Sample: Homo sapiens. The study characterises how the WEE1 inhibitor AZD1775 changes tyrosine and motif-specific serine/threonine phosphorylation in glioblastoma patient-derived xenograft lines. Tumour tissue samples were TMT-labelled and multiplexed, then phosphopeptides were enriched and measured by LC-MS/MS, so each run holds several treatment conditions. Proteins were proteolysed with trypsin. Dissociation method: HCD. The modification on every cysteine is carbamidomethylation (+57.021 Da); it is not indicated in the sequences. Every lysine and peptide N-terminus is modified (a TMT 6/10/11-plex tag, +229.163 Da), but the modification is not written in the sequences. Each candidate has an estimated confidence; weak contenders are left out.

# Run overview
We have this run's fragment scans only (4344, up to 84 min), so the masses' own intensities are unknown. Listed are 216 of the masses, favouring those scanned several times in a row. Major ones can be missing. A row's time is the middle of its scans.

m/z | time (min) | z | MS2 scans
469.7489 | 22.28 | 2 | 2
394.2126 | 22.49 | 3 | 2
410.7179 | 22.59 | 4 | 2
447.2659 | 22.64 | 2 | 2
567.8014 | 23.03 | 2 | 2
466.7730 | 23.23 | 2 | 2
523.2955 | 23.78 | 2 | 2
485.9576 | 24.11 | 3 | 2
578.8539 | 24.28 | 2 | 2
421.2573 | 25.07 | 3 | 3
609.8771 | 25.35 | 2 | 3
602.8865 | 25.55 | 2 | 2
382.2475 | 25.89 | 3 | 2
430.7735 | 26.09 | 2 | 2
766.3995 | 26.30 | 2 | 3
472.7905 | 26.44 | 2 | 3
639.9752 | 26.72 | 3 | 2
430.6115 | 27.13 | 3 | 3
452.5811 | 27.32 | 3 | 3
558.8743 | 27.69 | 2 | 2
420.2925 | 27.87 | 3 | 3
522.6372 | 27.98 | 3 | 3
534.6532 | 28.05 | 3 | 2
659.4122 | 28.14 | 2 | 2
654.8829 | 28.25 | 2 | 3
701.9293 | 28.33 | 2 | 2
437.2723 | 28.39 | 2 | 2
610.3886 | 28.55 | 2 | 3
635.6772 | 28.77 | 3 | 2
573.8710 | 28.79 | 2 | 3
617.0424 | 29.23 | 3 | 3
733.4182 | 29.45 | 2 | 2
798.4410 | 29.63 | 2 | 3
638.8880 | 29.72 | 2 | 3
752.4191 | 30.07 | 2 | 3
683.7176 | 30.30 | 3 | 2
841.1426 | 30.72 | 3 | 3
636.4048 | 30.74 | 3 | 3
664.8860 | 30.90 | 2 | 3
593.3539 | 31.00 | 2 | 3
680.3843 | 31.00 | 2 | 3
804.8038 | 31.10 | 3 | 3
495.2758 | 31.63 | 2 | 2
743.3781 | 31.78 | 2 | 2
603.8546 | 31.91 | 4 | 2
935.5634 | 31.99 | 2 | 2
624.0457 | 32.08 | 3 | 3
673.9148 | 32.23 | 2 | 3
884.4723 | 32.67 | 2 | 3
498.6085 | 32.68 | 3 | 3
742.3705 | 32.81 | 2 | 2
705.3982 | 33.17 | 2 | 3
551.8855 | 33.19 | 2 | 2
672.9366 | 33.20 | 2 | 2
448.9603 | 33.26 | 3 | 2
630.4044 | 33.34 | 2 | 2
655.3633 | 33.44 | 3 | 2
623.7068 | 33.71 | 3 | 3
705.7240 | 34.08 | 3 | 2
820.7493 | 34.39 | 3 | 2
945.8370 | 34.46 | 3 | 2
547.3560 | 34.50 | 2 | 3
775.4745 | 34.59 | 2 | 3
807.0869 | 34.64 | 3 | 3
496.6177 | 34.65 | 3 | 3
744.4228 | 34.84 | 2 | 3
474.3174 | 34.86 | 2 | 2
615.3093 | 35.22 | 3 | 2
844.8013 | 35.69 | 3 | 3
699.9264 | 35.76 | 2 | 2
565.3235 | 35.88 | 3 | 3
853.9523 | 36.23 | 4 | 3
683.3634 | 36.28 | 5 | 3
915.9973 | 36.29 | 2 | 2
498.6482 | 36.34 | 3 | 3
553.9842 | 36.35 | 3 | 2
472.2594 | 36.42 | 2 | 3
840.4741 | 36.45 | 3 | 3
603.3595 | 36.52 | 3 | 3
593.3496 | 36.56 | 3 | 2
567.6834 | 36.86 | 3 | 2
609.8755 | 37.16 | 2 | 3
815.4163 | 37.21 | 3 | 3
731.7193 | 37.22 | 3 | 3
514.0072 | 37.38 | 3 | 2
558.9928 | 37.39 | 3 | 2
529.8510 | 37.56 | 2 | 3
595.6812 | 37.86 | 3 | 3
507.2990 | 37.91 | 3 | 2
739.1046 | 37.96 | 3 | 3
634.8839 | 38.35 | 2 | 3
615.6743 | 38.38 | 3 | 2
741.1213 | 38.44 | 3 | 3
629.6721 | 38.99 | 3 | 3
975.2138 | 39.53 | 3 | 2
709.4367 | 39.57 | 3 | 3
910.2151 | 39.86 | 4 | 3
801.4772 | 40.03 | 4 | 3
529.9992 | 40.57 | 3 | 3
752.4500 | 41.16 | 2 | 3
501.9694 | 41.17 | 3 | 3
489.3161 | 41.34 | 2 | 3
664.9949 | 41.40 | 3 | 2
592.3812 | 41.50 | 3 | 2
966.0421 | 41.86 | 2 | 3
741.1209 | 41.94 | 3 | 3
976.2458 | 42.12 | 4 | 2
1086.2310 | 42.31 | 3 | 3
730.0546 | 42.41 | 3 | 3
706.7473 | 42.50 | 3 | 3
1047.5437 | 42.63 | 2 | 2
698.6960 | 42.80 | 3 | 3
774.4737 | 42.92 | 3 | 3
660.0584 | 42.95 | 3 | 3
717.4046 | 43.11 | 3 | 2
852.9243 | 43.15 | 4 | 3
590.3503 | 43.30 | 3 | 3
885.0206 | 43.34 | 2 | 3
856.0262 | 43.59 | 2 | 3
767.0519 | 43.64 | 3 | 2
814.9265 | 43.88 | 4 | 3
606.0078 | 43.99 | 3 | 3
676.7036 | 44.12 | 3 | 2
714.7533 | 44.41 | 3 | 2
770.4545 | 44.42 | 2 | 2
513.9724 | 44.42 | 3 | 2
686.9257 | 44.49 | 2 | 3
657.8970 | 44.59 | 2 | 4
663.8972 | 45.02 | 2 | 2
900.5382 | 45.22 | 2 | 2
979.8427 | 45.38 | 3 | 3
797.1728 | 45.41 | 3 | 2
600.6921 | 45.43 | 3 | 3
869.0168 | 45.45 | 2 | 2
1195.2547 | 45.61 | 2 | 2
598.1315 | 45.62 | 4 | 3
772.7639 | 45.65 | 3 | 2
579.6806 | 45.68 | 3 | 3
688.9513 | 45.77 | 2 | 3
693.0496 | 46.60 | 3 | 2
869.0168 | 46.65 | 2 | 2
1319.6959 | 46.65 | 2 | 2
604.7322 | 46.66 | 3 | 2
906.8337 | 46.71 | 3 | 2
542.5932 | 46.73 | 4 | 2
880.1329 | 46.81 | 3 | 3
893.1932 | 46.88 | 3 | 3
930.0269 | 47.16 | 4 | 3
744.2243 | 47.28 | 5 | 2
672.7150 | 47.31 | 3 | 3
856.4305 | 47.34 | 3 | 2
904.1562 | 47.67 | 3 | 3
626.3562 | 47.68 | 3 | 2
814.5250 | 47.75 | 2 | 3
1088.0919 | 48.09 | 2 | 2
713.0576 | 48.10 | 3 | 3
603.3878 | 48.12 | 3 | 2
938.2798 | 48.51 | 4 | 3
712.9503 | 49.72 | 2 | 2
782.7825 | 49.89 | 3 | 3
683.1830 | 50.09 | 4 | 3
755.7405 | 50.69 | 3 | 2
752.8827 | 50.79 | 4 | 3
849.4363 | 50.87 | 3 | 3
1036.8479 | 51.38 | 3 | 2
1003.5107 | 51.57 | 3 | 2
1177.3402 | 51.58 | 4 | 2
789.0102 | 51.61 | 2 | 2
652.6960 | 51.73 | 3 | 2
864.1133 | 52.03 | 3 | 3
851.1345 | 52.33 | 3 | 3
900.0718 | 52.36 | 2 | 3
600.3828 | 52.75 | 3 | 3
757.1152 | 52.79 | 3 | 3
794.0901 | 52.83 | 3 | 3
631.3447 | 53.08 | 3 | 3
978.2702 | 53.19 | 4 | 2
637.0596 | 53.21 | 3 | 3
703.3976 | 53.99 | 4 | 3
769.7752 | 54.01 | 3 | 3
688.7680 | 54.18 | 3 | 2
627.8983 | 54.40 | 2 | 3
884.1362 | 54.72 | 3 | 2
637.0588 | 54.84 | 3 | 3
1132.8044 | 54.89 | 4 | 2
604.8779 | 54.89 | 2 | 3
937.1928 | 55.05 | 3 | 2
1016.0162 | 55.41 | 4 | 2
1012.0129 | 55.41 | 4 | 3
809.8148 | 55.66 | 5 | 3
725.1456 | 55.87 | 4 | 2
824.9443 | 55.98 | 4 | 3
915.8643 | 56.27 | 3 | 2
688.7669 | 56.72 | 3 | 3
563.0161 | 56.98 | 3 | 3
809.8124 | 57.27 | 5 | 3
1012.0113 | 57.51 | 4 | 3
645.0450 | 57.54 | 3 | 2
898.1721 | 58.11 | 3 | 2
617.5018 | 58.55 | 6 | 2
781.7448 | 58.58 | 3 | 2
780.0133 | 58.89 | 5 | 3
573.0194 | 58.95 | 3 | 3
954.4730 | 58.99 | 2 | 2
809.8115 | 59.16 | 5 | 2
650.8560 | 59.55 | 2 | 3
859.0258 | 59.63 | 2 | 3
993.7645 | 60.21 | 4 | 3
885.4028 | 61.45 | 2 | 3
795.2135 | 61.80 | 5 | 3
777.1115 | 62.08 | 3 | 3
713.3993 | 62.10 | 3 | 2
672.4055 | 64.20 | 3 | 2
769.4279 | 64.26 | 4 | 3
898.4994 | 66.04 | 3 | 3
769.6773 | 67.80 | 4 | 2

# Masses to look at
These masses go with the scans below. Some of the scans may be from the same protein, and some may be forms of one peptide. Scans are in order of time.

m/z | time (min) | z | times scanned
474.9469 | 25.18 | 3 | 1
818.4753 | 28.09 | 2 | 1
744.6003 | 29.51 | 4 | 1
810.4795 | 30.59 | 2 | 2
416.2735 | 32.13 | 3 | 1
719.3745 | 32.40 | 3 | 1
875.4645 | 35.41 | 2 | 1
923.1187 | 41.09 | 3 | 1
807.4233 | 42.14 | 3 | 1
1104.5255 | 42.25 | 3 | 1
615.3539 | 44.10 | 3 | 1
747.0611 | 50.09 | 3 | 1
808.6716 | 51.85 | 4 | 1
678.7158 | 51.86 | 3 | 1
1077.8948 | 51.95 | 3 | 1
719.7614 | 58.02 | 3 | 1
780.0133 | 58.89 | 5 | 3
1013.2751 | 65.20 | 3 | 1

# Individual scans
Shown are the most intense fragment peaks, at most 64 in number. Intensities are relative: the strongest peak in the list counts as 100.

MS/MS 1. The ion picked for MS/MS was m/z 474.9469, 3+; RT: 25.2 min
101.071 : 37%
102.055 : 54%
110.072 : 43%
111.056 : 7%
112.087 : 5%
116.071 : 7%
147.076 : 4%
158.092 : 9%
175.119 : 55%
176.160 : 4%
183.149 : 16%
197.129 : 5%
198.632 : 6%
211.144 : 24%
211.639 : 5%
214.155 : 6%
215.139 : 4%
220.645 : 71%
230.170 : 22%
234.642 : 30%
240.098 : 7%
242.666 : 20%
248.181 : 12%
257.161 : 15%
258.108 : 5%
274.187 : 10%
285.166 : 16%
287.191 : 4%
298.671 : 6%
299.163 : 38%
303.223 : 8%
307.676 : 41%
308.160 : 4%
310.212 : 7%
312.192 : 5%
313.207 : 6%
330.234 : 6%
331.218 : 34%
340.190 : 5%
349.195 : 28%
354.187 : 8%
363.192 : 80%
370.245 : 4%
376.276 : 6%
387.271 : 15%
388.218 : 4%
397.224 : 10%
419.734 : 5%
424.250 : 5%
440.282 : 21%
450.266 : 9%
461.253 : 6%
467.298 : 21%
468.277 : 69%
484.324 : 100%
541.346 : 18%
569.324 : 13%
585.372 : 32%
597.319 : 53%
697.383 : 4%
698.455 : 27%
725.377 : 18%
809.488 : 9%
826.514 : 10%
What it could be:
1. THQTQPGIRR (80%)
Fragment matches:
  101.071 immonium Q
  110.072 immonium H
  112.087 immonium R-NH3
  158.092 y1-NH3
  175.119 y1
  230.170 tag ion
  234.642 b2^2
  298.671 b3^2
  303.223 a1
  313.207 y2-H2O
  331.218 b1
  340.190 b4-H2O^2
  349.195 b4^2
  440.282 a2
  450.266 b2-H2O
  468.277 b2
  697.383 b4

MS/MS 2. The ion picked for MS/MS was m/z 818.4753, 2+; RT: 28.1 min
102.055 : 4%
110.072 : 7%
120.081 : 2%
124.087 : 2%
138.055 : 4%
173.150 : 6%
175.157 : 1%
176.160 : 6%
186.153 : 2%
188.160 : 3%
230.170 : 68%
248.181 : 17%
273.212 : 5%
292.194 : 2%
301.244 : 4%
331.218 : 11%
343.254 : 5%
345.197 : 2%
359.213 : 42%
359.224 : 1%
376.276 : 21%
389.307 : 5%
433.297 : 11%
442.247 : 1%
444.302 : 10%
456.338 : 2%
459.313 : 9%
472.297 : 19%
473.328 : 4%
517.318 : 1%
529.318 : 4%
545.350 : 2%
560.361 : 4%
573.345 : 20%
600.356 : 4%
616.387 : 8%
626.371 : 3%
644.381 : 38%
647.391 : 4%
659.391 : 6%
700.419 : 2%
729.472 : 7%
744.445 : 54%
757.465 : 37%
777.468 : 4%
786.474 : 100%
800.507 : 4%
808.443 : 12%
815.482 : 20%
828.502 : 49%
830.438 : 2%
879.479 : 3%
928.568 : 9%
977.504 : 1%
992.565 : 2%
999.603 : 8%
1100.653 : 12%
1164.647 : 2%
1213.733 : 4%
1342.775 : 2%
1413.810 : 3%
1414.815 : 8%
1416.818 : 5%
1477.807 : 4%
What it could be:
1. EITALAPSTM[+15.9949]K (99%)
Fragment matches:
  102.055 immonium E
  230.170 tag ion
  331.218 a1
  359.213 b1
  376.276 y1
  444.302 a2
  459.313 y2-CH4SO
  472.297 b2
  545.350 a3
  560.361 y3-CH4SO
  573.345 b3
  616.387 a4
  626.371 b4-H2O
  644.381 b4
  647.391 y4-CH4SO
  729.472 a5
  744.445 y5-CH4SO
  757.465 b5
  786.474 precursor-CH4SO^2
  800.507 a6
  808.443 y5
  815.482 y6-CH4SO
  828.502 b6
  879.479 y6
  928.568 y7-CH4SO
  992.565 y7
  999.603 y8-CH4SO
  1100.653 y9-CH4SO
  1164.647 y9
  1213.733 y10-CH4SO

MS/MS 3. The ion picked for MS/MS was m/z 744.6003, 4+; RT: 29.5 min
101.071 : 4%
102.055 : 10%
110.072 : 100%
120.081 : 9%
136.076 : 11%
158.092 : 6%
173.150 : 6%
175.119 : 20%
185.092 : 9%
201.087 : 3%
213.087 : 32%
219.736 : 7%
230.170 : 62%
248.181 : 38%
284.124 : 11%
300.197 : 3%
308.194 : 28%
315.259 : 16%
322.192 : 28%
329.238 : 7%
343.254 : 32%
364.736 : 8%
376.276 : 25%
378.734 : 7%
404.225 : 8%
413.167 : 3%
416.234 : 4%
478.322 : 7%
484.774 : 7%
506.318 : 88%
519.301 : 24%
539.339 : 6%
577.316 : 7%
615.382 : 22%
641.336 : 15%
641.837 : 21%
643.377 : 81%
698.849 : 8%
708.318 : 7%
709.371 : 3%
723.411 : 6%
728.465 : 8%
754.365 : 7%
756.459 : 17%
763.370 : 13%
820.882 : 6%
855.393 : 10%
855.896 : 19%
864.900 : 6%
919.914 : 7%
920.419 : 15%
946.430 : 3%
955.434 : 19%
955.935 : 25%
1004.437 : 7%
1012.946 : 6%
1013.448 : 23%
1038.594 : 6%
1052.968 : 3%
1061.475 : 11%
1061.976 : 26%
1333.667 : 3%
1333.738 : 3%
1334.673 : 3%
What it could be:
1. IYHLPDAES[+79.9663]DEDEDFKEQTR (99%)
Fragment matches:
  101.071 immonium Q
  102.055 immonium E
  110.072 immonium H
  120.081 immonium F
  136.076 immonium Y
  158.092 y1-NH3
  175.119 y1
  185.092 int(PD-CO)
  201.087 int(AE)
  213.087 int(PD)
  230.170 tag ion
  284.124 int(PDA)
  315.259 a1
  322.192 b3^2
  343.254 b1
  378.734 b4^2
  404.225 y3
  413.167 int(PDAE)
  478.322 a2
  484.774 b6^2
  506.318 b2
  519.301 y6^2
  615.382 a3
  641.336 y8^2
  641.837 y8^2+i
  643.377 b3
  698.849 y9^2
  728.465 a4
  754.365 y10-H2O^2
  756.459 b4
  763.370 y10^2
  820.882 y11^2
  855.393 y12-H3PO4^2
  855.896 y12-H3PO4^2+i
  919.914 y13-H3PO4^2
  955.434 y14-H3PO4^2
  955.935 y14-H3PO4^2+i
  1012.946 y15-H3PO4^2
  1061.475 y16-H3PO4^2
  1061.976 y16-H3PO4^2+i

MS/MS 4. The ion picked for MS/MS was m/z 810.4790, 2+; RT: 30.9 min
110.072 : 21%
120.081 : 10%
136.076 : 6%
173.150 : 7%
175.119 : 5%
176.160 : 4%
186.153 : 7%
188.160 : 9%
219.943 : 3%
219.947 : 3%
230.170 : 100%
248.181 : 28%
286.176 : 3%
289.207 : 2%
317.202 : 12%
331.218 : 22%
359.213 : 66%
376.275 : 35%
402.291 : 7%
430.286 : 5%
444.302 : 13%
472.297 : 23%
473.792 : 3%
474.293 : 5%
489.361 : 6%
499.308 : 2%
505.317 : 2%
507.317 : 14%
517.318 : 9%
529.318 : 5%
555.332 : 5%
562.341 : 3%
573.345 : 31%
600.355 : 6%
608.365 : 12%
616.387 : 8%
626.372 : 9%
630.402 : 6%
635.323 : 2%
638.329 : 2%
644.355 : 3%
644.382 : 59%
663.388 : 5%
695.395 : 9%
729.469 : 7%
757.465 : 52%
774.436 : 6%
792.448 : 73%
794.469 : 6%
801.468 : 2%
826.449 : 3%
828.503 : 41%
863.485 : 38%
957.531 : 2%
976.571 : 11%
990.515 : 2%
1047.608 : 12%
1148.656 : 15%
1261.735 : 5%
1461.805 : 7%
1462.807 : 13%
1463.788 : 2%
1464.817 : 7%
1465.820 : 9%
Compared with scan 2, this peptide measures about 15.99 Da lighter. Shared peaks include that scan's b1, b2, b3, b4, b5, b6 and y1. Shifted by that mass: that scan's y5 to 792.448, y6 to 863.485, y7 to 976.571, y9 to 1148.656.
What it could be:
1. EITALAPSTMK (99%)
Fragment matches:
  230.170 tag ion
  286.176 int(ITA)
  331.218 a1
  359.213 b1
  376.275 y1
  444.302 a2
  472.297 b2
  507.317 y2
  555.332 b3-H2O
  573.345 b3
  608.365 y3
  616.387 a4
  626.372 b4-H2O
  644.382 b4
  695.395 y4
  729.469 a5
  757.465 b5
  774.436 y5-H2O
  792.448 y5
  801.468 precursor-H2O^2
  828.503 b6
  863.485 y6
  976.571 y7
  1047.608 y8
  1148.656 y9
  1261.735 y10

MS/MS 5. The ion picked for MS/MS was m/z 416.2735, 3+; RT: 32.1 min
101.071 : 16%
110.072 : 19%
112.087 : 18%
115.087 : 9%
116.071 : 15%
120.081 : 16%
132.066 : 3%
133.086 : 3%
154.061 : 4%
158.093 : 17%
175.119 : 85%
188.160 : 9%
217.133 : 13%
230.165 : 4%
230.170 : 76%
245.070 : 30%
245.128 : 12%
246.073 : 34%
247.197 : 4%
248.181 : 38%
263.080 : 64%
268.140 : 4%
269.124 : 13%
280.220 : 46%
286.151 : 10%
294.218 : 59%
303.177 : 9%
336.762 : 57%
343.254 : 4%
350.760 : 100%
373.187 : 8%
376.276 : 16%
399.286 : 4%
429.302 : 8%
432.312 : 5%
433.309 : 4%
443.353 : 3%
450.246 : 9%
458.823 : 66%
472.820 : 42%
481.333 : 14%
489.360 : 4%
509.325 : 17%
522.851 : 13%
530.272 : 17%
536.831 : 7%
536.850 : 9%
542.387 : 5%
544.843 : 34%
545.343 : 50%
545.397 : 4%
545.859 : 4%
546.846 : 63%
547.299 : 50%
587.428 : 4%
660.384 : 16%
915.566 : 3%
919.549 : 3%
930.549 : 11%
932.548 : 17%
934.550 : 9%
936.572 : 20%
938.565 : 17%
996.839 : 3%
What it could be: none found

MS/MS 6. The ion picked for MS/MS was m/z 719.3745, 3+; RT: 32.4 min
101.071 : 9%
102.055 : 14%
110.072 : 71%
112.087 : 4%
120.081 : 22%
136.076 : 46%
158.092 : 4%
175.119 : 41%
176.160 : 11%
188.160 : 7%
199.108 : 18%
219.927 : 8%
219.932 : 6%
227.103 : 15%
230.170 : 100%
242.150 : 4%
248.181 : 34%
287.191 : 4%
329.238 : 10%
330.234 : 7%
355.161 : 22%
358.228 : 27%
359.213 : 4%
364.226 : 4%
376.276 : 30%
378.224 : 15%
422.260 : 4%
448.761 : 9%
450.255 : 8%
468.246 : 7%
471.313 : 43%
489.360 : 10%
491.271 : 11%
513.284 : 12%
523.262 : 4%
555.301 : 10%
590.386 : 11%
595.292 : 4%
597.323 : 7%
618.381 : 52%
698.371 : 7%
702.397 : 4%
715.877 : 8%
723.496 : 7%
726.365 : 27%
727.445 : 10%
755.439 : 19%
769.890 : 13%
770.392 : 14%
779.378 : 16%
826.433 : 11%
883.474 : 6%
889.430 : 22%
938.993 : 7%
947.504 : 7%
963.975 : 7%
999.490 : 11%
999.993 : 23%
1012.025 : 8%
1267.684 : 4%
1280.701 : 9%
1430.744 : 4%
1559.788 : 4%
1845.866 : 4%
What it could be:
1. GYFEYIEENKYSR (99%)
Fragment matches:
  102.055 immonium E
  112.087 immonium R-NH3
  120.081 immonium F
  136.076 immonium Y
  158.092 y1-NH3
  175.119 y1
  230.170 tag ion
  287.191 b1
  422.260 a2
  448.761 y5^2
  450.255 b2
  513.284 y6^2
  597.323 b3
  698.371 a4
  715.877 y9^2
  726.365 b4
  889.430 b5
  1267.684 y8
  1430.744 y9
  1559.788 y10
Probable co-eluting peptide: QLFHPEQLITGKEDAANNYAR/4 at m/z 719.14, with b2 471.313, y4 523.262, b3 618.381, b4 755.439, y7 779.378

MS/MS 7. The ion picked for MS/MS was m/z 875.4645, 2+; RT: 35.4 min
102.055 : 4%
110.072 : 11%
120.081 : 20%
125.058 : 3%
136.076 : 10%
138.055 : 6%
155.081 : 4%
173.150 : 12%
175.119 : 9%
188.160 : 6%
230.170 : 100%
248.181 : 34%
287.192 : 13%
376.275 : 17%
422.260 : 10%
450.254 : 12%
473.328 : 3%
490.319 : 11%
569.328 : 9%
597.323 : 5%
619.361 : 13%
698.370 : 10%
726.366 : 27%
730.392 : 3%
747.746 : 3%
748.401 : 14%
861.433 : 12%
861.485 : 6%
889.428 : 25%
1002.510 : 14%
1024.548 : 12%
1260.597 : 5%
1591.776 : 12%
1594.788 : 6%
Compared with scan 6, the neutral mass is about 406.19 Da lighter. Recurring here: scan 6's b1, b2, b3, b4 and b5. Moved by the same mass: scan 6's y8 to 861.485 (y5 here), y9 to 1024.548 (y6 here).
What it could be:
1. GYFEYIEENK (99%)
Fragment matches:
  102.055 immonium E
  120.081 immonium F
  136.076 immonium Y
  230.170 tag ion
  287.192 b1
  376.275 y1
  422.260 a2
  450.254 b2
  490.319 y2
  569.328 a3
  597.323 b3
  619.361 y3
  698.370 a4
  726.366 b4
  730.392 y4-H2O
  748.401 y4
  861.433 a5
  861.485 y5
  889.428 b5
  1002.510 b6
  1024.548 y6
  1260.597 b8

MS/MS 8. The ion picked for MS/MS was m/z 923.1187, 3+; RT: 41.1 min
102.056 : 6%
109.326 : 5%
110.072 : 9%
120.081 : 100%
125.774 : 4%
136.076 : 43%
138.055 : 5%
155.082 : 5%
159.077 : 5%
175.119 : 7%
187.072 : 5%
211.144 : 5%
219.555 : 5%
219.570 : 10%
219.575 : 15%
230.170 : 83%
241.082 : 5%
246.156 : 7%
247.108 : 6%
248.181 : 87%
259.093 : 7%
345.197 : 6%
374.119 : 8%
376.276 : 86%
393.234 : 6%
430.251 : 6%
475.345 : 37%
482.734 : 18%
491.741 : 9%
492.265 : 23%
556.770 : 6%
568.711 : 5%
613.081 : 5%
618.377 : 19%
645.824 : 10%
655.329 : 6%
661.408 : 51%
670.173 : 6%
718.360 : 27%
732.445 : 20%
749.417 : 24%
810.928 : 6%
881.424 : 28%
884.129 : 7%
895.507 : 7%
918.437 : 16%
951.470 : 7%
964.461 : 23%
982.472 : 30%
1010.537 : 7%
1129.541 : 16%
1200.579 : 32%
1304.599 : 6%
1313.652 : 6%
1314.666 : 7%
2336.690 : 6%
What it could be:
1. DFPEYTFAIADEEDYAGEVK (99%)
Fragment matches:
  102.056 immonium E
  120.081 immonium F
  136.076 immonium Y
  159.077 int(AD-CO)
  187.072 int(AD)
  230.170 tag ion
  241.082 int(EE-H2O)
  259.093 int(EE)
  345.197 b1
  374.119 int(DEE)
  376.276 y1
  475.345 y2
  492.265 b2
  661.408 y4
  718.360 b4
  732.445 y5
  881.424 b5
  895.507 y6
  964.461 b6-H2O
  982.472 b6
  1010.537 y7
  1129.541 b7
  1200.579 b8
  1313.652 b9
  1314.666 b9+i

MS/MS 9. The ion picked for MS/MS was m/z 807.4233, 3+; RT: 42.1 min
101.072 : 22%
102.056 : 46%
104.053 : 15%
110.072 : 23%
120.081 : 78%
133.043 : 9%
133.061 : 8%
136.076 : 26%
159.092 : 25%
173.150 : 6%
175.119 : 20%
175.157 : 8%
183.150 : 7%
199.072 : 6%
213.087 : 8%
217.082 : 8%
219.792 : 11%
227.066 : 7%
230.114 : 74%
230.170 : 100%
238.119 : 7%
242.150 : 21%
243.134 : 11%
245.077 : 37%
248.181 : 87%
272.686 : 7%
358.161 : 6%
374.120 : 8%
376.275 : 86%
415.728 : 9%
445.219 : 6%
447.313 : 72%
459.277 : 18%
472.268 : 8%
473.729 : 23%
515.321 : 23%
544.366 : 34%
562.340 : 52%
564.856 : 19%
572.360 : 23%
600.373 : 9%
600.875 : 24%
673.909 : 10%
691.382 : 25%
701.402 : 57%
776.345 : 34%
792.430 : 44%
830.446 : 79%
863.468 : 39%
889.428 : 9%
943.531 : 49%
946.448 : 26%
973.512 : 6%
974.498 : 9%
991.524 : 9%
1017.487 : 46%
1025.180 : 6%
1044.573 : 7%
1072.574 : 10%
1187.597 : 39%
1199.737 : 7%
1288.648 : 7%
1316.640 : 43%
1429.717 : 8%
What it could be:
1. TQLEELEDELQATEDAK (99%)
Fragment matches:
  101.072 immonium Q
  102.056 immonium E
  217.082 int(ED-CO)
  227.066 int(ED-H2O)
  230.170 tag ion
  242.150 int(QL)
  243.134 int(LE)
  245.077 int(ED)
  358.161 int(LED)
  374.120 int(EDE)
  376.275 y1
  447.313 y2
  459.277 b2
  544.366 a3
  562.340 y3
  572.360 b3
  691.382 y4
  701.402 b4
  792.430 y5
  830.446 b5
  863.468 y6
  943.531 b6
  973.512 y7-H2O
  974.498 y7-NH3
  991.524 y7
  1044.573 a7
  1072.574 b7
  1187.597 b8
  1288.648 a9
  1316.640 b9
  1429.717 b10

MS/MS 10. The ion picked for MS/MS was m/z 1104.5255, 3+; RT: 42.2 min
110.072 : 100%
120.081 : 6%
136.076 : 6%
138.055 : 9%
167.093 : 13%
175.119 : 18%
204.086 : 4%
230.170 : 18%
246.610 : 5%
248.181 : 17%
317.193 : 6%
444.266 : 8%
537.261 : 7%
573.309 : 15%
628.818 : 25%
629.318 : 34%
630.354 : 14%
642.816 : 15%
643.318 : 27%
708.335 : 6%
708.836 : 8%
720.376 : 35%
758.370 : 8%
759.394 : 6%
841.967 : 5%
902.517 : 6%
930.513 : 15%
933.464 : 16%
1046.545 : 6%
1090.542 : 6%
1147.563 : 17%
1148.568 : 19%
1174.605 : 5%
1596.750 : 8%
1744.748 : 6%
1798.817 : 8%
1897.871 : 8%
What it could be:
1. VDEFPLCGHMVSDEYEQLSSEALEAAR (99%)
Fragment matches:
  110.072 immonium H
  120.081 immonium F
  136.076 immonium Y
  175.119 y1
  230.170 tag ion
  317.193 y3
  444.266 b2
  573.309 b3
  630.354 y6
  642.816 b9^2
  643.318 y12-H2O^2
  708.335 b10^2
  708.836 b10^2+i
  720.376 b4
  759.394 y7
  902.517 a6
  930.513 b6
  933.464 y9
  1046.545 y10
  1090.542 b7
  1147.563 b8
  1148.568 b8+i
  1174.605 y11

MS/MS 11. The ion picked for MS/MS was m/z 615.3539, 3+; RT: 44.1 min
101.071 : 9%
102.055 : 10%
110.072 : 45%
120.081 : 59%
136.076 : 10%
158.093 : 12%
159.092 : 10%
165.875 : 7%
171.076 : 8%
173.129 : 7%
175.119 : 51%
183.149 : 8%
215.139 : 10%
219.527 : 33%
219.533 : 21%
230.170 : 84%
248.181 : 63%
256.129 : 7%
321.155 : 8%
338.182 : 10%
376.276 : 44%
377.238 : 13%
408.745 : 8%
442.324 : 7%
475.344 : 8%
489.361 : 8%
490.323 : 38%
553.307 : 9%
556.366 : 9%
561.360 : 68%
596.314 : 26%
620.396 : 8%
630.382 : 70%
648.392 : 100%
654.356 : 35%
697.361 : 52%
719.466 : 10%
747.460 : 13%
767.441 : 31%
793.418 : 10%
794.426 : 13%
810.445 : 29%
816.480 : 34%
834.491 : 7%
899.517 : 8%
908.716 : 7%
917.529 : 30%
What it could be: not identified

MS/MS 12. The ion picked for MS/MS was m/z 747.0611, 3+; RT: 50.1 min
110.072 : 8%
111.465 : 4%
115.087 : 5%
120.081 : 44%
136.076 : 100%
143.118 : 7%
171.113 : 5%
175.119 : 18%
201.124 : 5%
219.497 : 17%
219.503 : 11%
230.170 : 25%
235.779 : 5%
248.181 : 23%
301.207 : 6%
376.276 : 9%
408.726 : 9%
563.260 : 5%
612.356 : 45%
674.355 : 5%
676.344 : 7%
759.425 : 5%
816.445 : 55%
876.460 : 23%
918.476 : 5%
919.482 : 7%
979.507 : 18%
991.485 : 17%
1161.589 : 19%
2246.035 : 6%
What it could be:
1. APVDFGYVGIDSILEQMR (99%)
Fragment matches:
  120.081 immonium F
  136.076 immonium Y
  143.118 int(GI-CO)
  171.113 int(GI)
  175.119 y1
  201.124 int(SI)
  230.170 tag ion
  301.207 b1
  563.260 y4
  612.356 b4
  676.344 y5
  759.425 b5
  816.445 b6
  876.460 y7
  979.507 b7
  991.485 y8
  1161.589 y10

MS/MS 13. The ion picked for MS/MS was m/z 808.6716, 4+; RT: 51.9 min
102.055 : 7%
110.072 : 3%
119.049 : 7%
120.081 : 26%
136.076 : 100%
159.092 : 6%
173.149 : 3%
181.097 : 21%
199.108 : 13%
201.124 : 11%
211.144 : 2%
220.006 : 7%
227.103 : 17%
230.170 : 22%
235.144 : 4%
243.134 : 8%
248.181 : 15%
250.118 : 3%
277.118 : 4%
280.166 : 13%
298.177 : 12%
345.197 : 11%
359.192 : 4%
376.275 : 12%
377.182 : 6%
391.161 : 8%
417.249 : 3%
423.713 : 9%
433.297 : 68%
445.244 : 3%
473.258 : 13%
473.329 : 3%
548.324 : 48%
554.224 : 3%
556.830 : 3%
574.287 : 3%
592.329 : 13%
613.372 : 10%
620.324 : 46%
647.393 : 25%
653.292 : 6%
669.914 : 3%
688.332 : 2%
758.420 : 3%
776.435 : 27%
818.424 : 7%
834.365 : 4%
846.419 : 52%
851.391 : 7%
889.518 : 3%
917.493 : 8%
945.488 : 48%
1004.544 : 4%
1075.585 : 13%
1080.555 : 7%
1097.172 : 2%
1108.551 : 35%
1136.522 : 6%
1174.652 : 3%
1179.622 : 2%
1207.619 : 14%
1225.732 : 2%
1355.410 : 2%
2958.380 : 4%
What it could be:
1. DQFPEVYVPTVFENYVADIEVDGK (99%)
Fragment matches:
  102.055 immonium E
  120.081 immonium F
  136.076 immonium Y
  181.097 int(PT-H2O)
  199.108 int(PT)
  201.124 int(TV)
  227.103 int(PE)
  230.170 tag ion
  243.134 int(IE)
  277.118 int(FE)
  280.166 int(VPT-H2O)
  298.177 int(VPT)
  345.197 b1
  376.275 y1
  377.182 int(NYV)
  391.161 int(FEN)
  433.297 y2
  445.244 int(PTVF)
  473.258 b2
  548.324 y3
  554.224 int(FENY)
  574.287 int(PTVFE)
  592.329 a3
  620.324 b3
  647.393 y4
  688.332 int(PTVFEN)
  758.420 y5-H2O
  776.435 y5
  818.424 a5
  846.419 b5
  889.518 y6
  917.493 a6
  945.488 b6
  1004.544 y7
  1075.585 y8
  1080.555 a7
  1108.551 b7
  1174.652 y9
  1179.622 a8
  1207.619 b8

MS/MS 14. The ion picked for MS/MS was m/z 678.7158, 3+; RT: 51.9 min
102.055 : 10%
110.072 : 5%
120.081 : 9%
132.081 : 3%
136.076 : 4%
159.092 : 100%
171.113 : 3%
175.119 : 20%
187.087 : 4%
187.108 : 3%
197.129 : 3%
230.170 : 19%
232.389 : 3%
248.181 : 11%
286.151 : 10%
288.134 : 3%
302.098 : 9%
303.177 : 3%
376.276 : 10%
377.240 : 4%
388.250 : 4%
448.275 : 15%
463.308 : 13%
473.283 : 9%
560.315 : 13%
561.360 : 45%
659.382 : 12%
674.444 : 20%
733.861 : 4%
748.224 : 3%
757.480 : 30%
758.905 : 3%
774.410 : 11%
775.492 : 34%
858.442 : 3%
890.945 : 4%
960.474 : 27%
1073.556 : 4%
What it could be:
1. FALITWIGEN[+0.9840]VSGLQR (99%)
Fragment matches:
  102.055 immonium E
  120.081 immonium F
  159.092 immonium W
  171.113 int(IG)
  175.119 y1
  187.108 int(VS)
  230.170 tag ion
  286.151 y2-NH3
  288.134 int(TW)
  302.098 int(GEN[+0.9840])
  303.177 y2
  377.240 b1
  448.275 b2
  473.283 y4
  560.315 y5
  561.360 b3
  659.382 y6
  674.444 b4
  757.480 b5-H2O
  774.410 y7
  775.492 b5
  960.474 y9
  1073.556 y10

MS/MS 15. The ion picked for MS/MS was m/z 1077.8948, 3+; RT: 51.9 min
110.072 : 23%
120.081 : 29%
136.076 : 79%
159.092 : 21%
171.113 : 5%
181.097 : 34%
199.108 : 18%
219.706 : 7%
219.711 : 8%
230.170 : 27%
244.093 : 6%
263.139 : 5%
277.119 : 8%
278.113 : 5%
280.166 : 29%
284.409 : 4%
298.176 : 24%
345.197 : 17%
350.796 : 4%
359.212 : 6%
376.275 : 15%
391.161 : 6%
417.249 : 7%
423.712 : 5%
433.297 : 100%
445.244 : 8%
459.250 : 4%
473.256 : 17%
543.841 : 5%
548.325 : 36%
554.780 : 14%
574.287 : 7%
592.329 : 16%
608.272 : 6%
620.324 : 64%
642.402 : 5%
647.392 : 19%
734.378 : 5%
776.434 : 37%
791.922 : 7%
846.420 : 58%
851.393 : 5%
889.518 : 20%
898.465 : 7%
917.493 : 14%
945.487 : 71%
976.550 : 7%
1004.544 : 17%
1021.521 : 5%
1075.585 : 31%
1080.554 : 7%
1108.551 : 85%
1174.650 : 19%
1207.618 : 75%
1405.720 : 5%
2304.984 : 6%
Same neutral mass as scan 13, at another charge and at about the same time. The peaks in common include scan 13's y2, y3, y4, y5, y6, y7, y8 and y9.
What it could be:
1. DQFPEVYVPTVFENYVADIEVDGK (99%)
Fragment matches:
  120.081 immonium F
  136.076 immonium Y
  171.113 int(VA)
  181.097 int(PT-H2O)
  199.108 int(PT)
  230.170 tag ion
  244.093 int(EN)
  263.139 int(VY)
  277.119 int(FE)
  278.113 int(NY)
  280.166 int(VPT-H2O)
  298.176 int(VPT)
  345.197 b1
  376.275 y1
  391.161 int(FEN)
  433.297 y2
  445.244 int(PTVF)
  473.256 b2
  548.325 y3
  574.287 int(PTVFE)
  592.329 a3
  620.324 b3
  647.392 y4
  776.434 y5
  846.420 b5
  889.518 y6
  917.493 a6
  945.487 b6
  1004.544 y7
  1075.585 y8
  1080.554 a7
  1108.551 b7
  1174.650 y9
  1207.618 b8
  1405.720 b10

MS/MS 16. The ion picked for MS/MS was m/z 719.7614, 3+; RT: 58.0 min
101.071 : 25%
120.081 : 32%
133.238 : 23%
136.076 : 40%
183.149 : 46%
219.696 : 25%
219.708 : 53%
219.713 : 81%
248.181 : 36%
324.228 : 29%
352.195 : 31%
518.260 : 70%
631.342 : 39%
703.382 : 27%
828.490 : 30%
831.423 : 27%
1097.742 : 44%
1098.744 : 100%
What it could be:
1. CGAIAEQTPILLLFLLR (90%)
Fragment matches:
  101.071 immonium Q
  120.081 immonium F
  324.228 int(PIL)
  518.260 b3
  631.342 b4
  831.423 b6
  1097.742 y9

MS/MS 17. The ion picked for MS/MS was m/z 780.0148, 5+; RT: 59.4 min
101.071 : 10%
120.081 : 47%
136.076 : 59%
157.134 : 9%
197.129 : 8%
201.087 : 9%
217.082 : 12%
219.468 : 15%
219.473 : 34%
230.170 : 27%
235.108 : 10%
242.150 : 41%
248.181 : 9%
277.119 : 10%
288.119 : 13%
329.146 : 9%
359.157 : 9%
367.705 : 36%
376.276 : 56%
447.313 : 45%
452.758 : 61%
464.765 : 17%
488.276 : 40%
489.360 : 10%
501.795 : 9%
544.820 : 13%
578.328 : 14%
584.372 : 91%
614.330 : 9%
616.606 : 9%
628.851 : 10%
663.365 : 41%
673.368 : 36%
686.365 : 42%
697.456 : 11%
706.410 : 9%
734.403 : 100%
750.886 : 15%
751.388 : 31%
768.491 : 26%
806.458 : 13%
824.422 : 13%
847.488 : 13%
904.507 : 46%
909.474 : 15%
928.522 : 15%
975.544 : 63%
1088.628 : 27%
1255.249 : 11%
What it could be:
1. FQSAAIGALQEASEAYLVGLFEDTNLCAIHAK (99%)
Fragment matches:
  101.071 immonium Q
  120.081 immonium F
  136.076 immonium Y
  201.087 int(EA)
  217.082 int(SE)
  230.170 tag ion
  235.108 int(AY)
  242.150 int(LQ)
  277.119 int(FE)
  288.119 int(EAS)
  329.146 int(QEA)
  359.157 int(ASEA)
  376.276 y1
  447.313 y2
  464.765 y6^2
  578.328 y8^2
  584.372 y3
  628.851 y9^2
  663.365 b4
  686.365 y10^2
  697.456 y4
  706.410 a5
  734.403 b5
  750.886 y11^2
  768.491 y5
  824.422 y12^2
  847.488 b6
  904.507 b7
  909.474 y14^2
  928.522 y6
  975.544 b8
  1088.628 b9

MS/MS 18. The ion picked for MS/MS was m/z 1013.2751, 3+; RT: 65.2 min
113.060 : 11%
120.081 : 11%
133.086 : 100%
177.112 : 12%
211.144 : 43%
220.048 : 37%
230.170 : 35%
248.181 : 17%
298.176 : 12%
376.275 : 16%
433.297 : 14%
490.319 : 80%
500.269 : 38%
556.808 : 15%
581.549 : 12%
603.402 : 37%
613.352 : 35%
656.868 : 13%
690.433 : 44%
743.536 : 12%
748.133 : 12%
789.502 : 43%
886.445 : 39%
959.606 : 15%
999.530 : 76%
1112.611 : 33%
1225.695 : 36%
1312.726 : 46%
What it could be: none found

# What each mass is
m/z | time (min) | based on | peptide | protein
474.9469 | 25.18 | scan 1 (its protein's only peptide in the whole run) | THQTQPGIRR (uncertain) | NET1, if the peptide is right (rests on one peptide)
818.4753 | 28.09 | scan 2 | EITALAPSTM[+15.9949]K | ACTG1 (or a close relative)
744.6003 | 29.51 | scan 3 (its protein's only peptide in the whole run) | IYHLPDAES[+79.9663]DEDEDFKEQTR | SEPTIN2 (rests on one peptide)
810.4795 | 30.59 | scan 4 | EITALAPSTMK | ACTG1 (or a close relative)
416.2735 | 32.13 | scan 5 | unlabelled | -
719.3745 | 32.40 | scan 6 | GYFEYIEENKYSR | HNRNPU
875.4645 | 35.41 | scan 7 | GYFEYIEENK | HNRNPU
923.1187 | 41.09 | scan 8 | DFPEYTFAIADEEDYAGEVK | PDIA4
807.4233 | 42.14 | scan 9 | TQLEELEDELQATEDAK | MYH9 (or a close relative)
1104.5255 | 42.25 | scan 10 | VDEFPLCGHMVSDEYEQLSSEALEAAR | RPL10
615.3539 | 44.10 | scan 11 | unlabelled | -
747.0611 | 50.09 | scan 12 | APVDFGYVGIDSILEQMR | SEPTIN9
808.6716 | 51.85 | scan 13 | DQFPEVYVPTVFENYVADIEVDGK | RHOA
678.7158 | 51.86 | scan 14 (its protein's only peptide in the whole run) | FALITWIGEN[+0.9840]VSGLQR | COTL1 (rests on one peptide)
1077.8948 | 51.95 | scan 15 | DQFPEVYVPTVFENYVADIEVDGK | RHOA
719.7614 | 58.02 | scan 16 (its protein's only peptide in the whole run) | CGAIAEQTPILLLFLLR | LRPPRC (rests on one peptide)
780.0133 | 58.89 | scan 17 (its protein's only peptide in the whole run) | FQSAAIGALQEASEAYLVGLFEDTNLCAIHAK | H3-3A (rests on one peptide)
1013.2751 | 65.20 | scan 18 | unlabelled | -

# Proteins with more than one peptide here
- Scans 6 and 7: 2 peptides of Heterogeneous nuclear ribonucleoprotein U (HNRNPU, Q00839). These scans cover residues 256-268 of its 825 residues.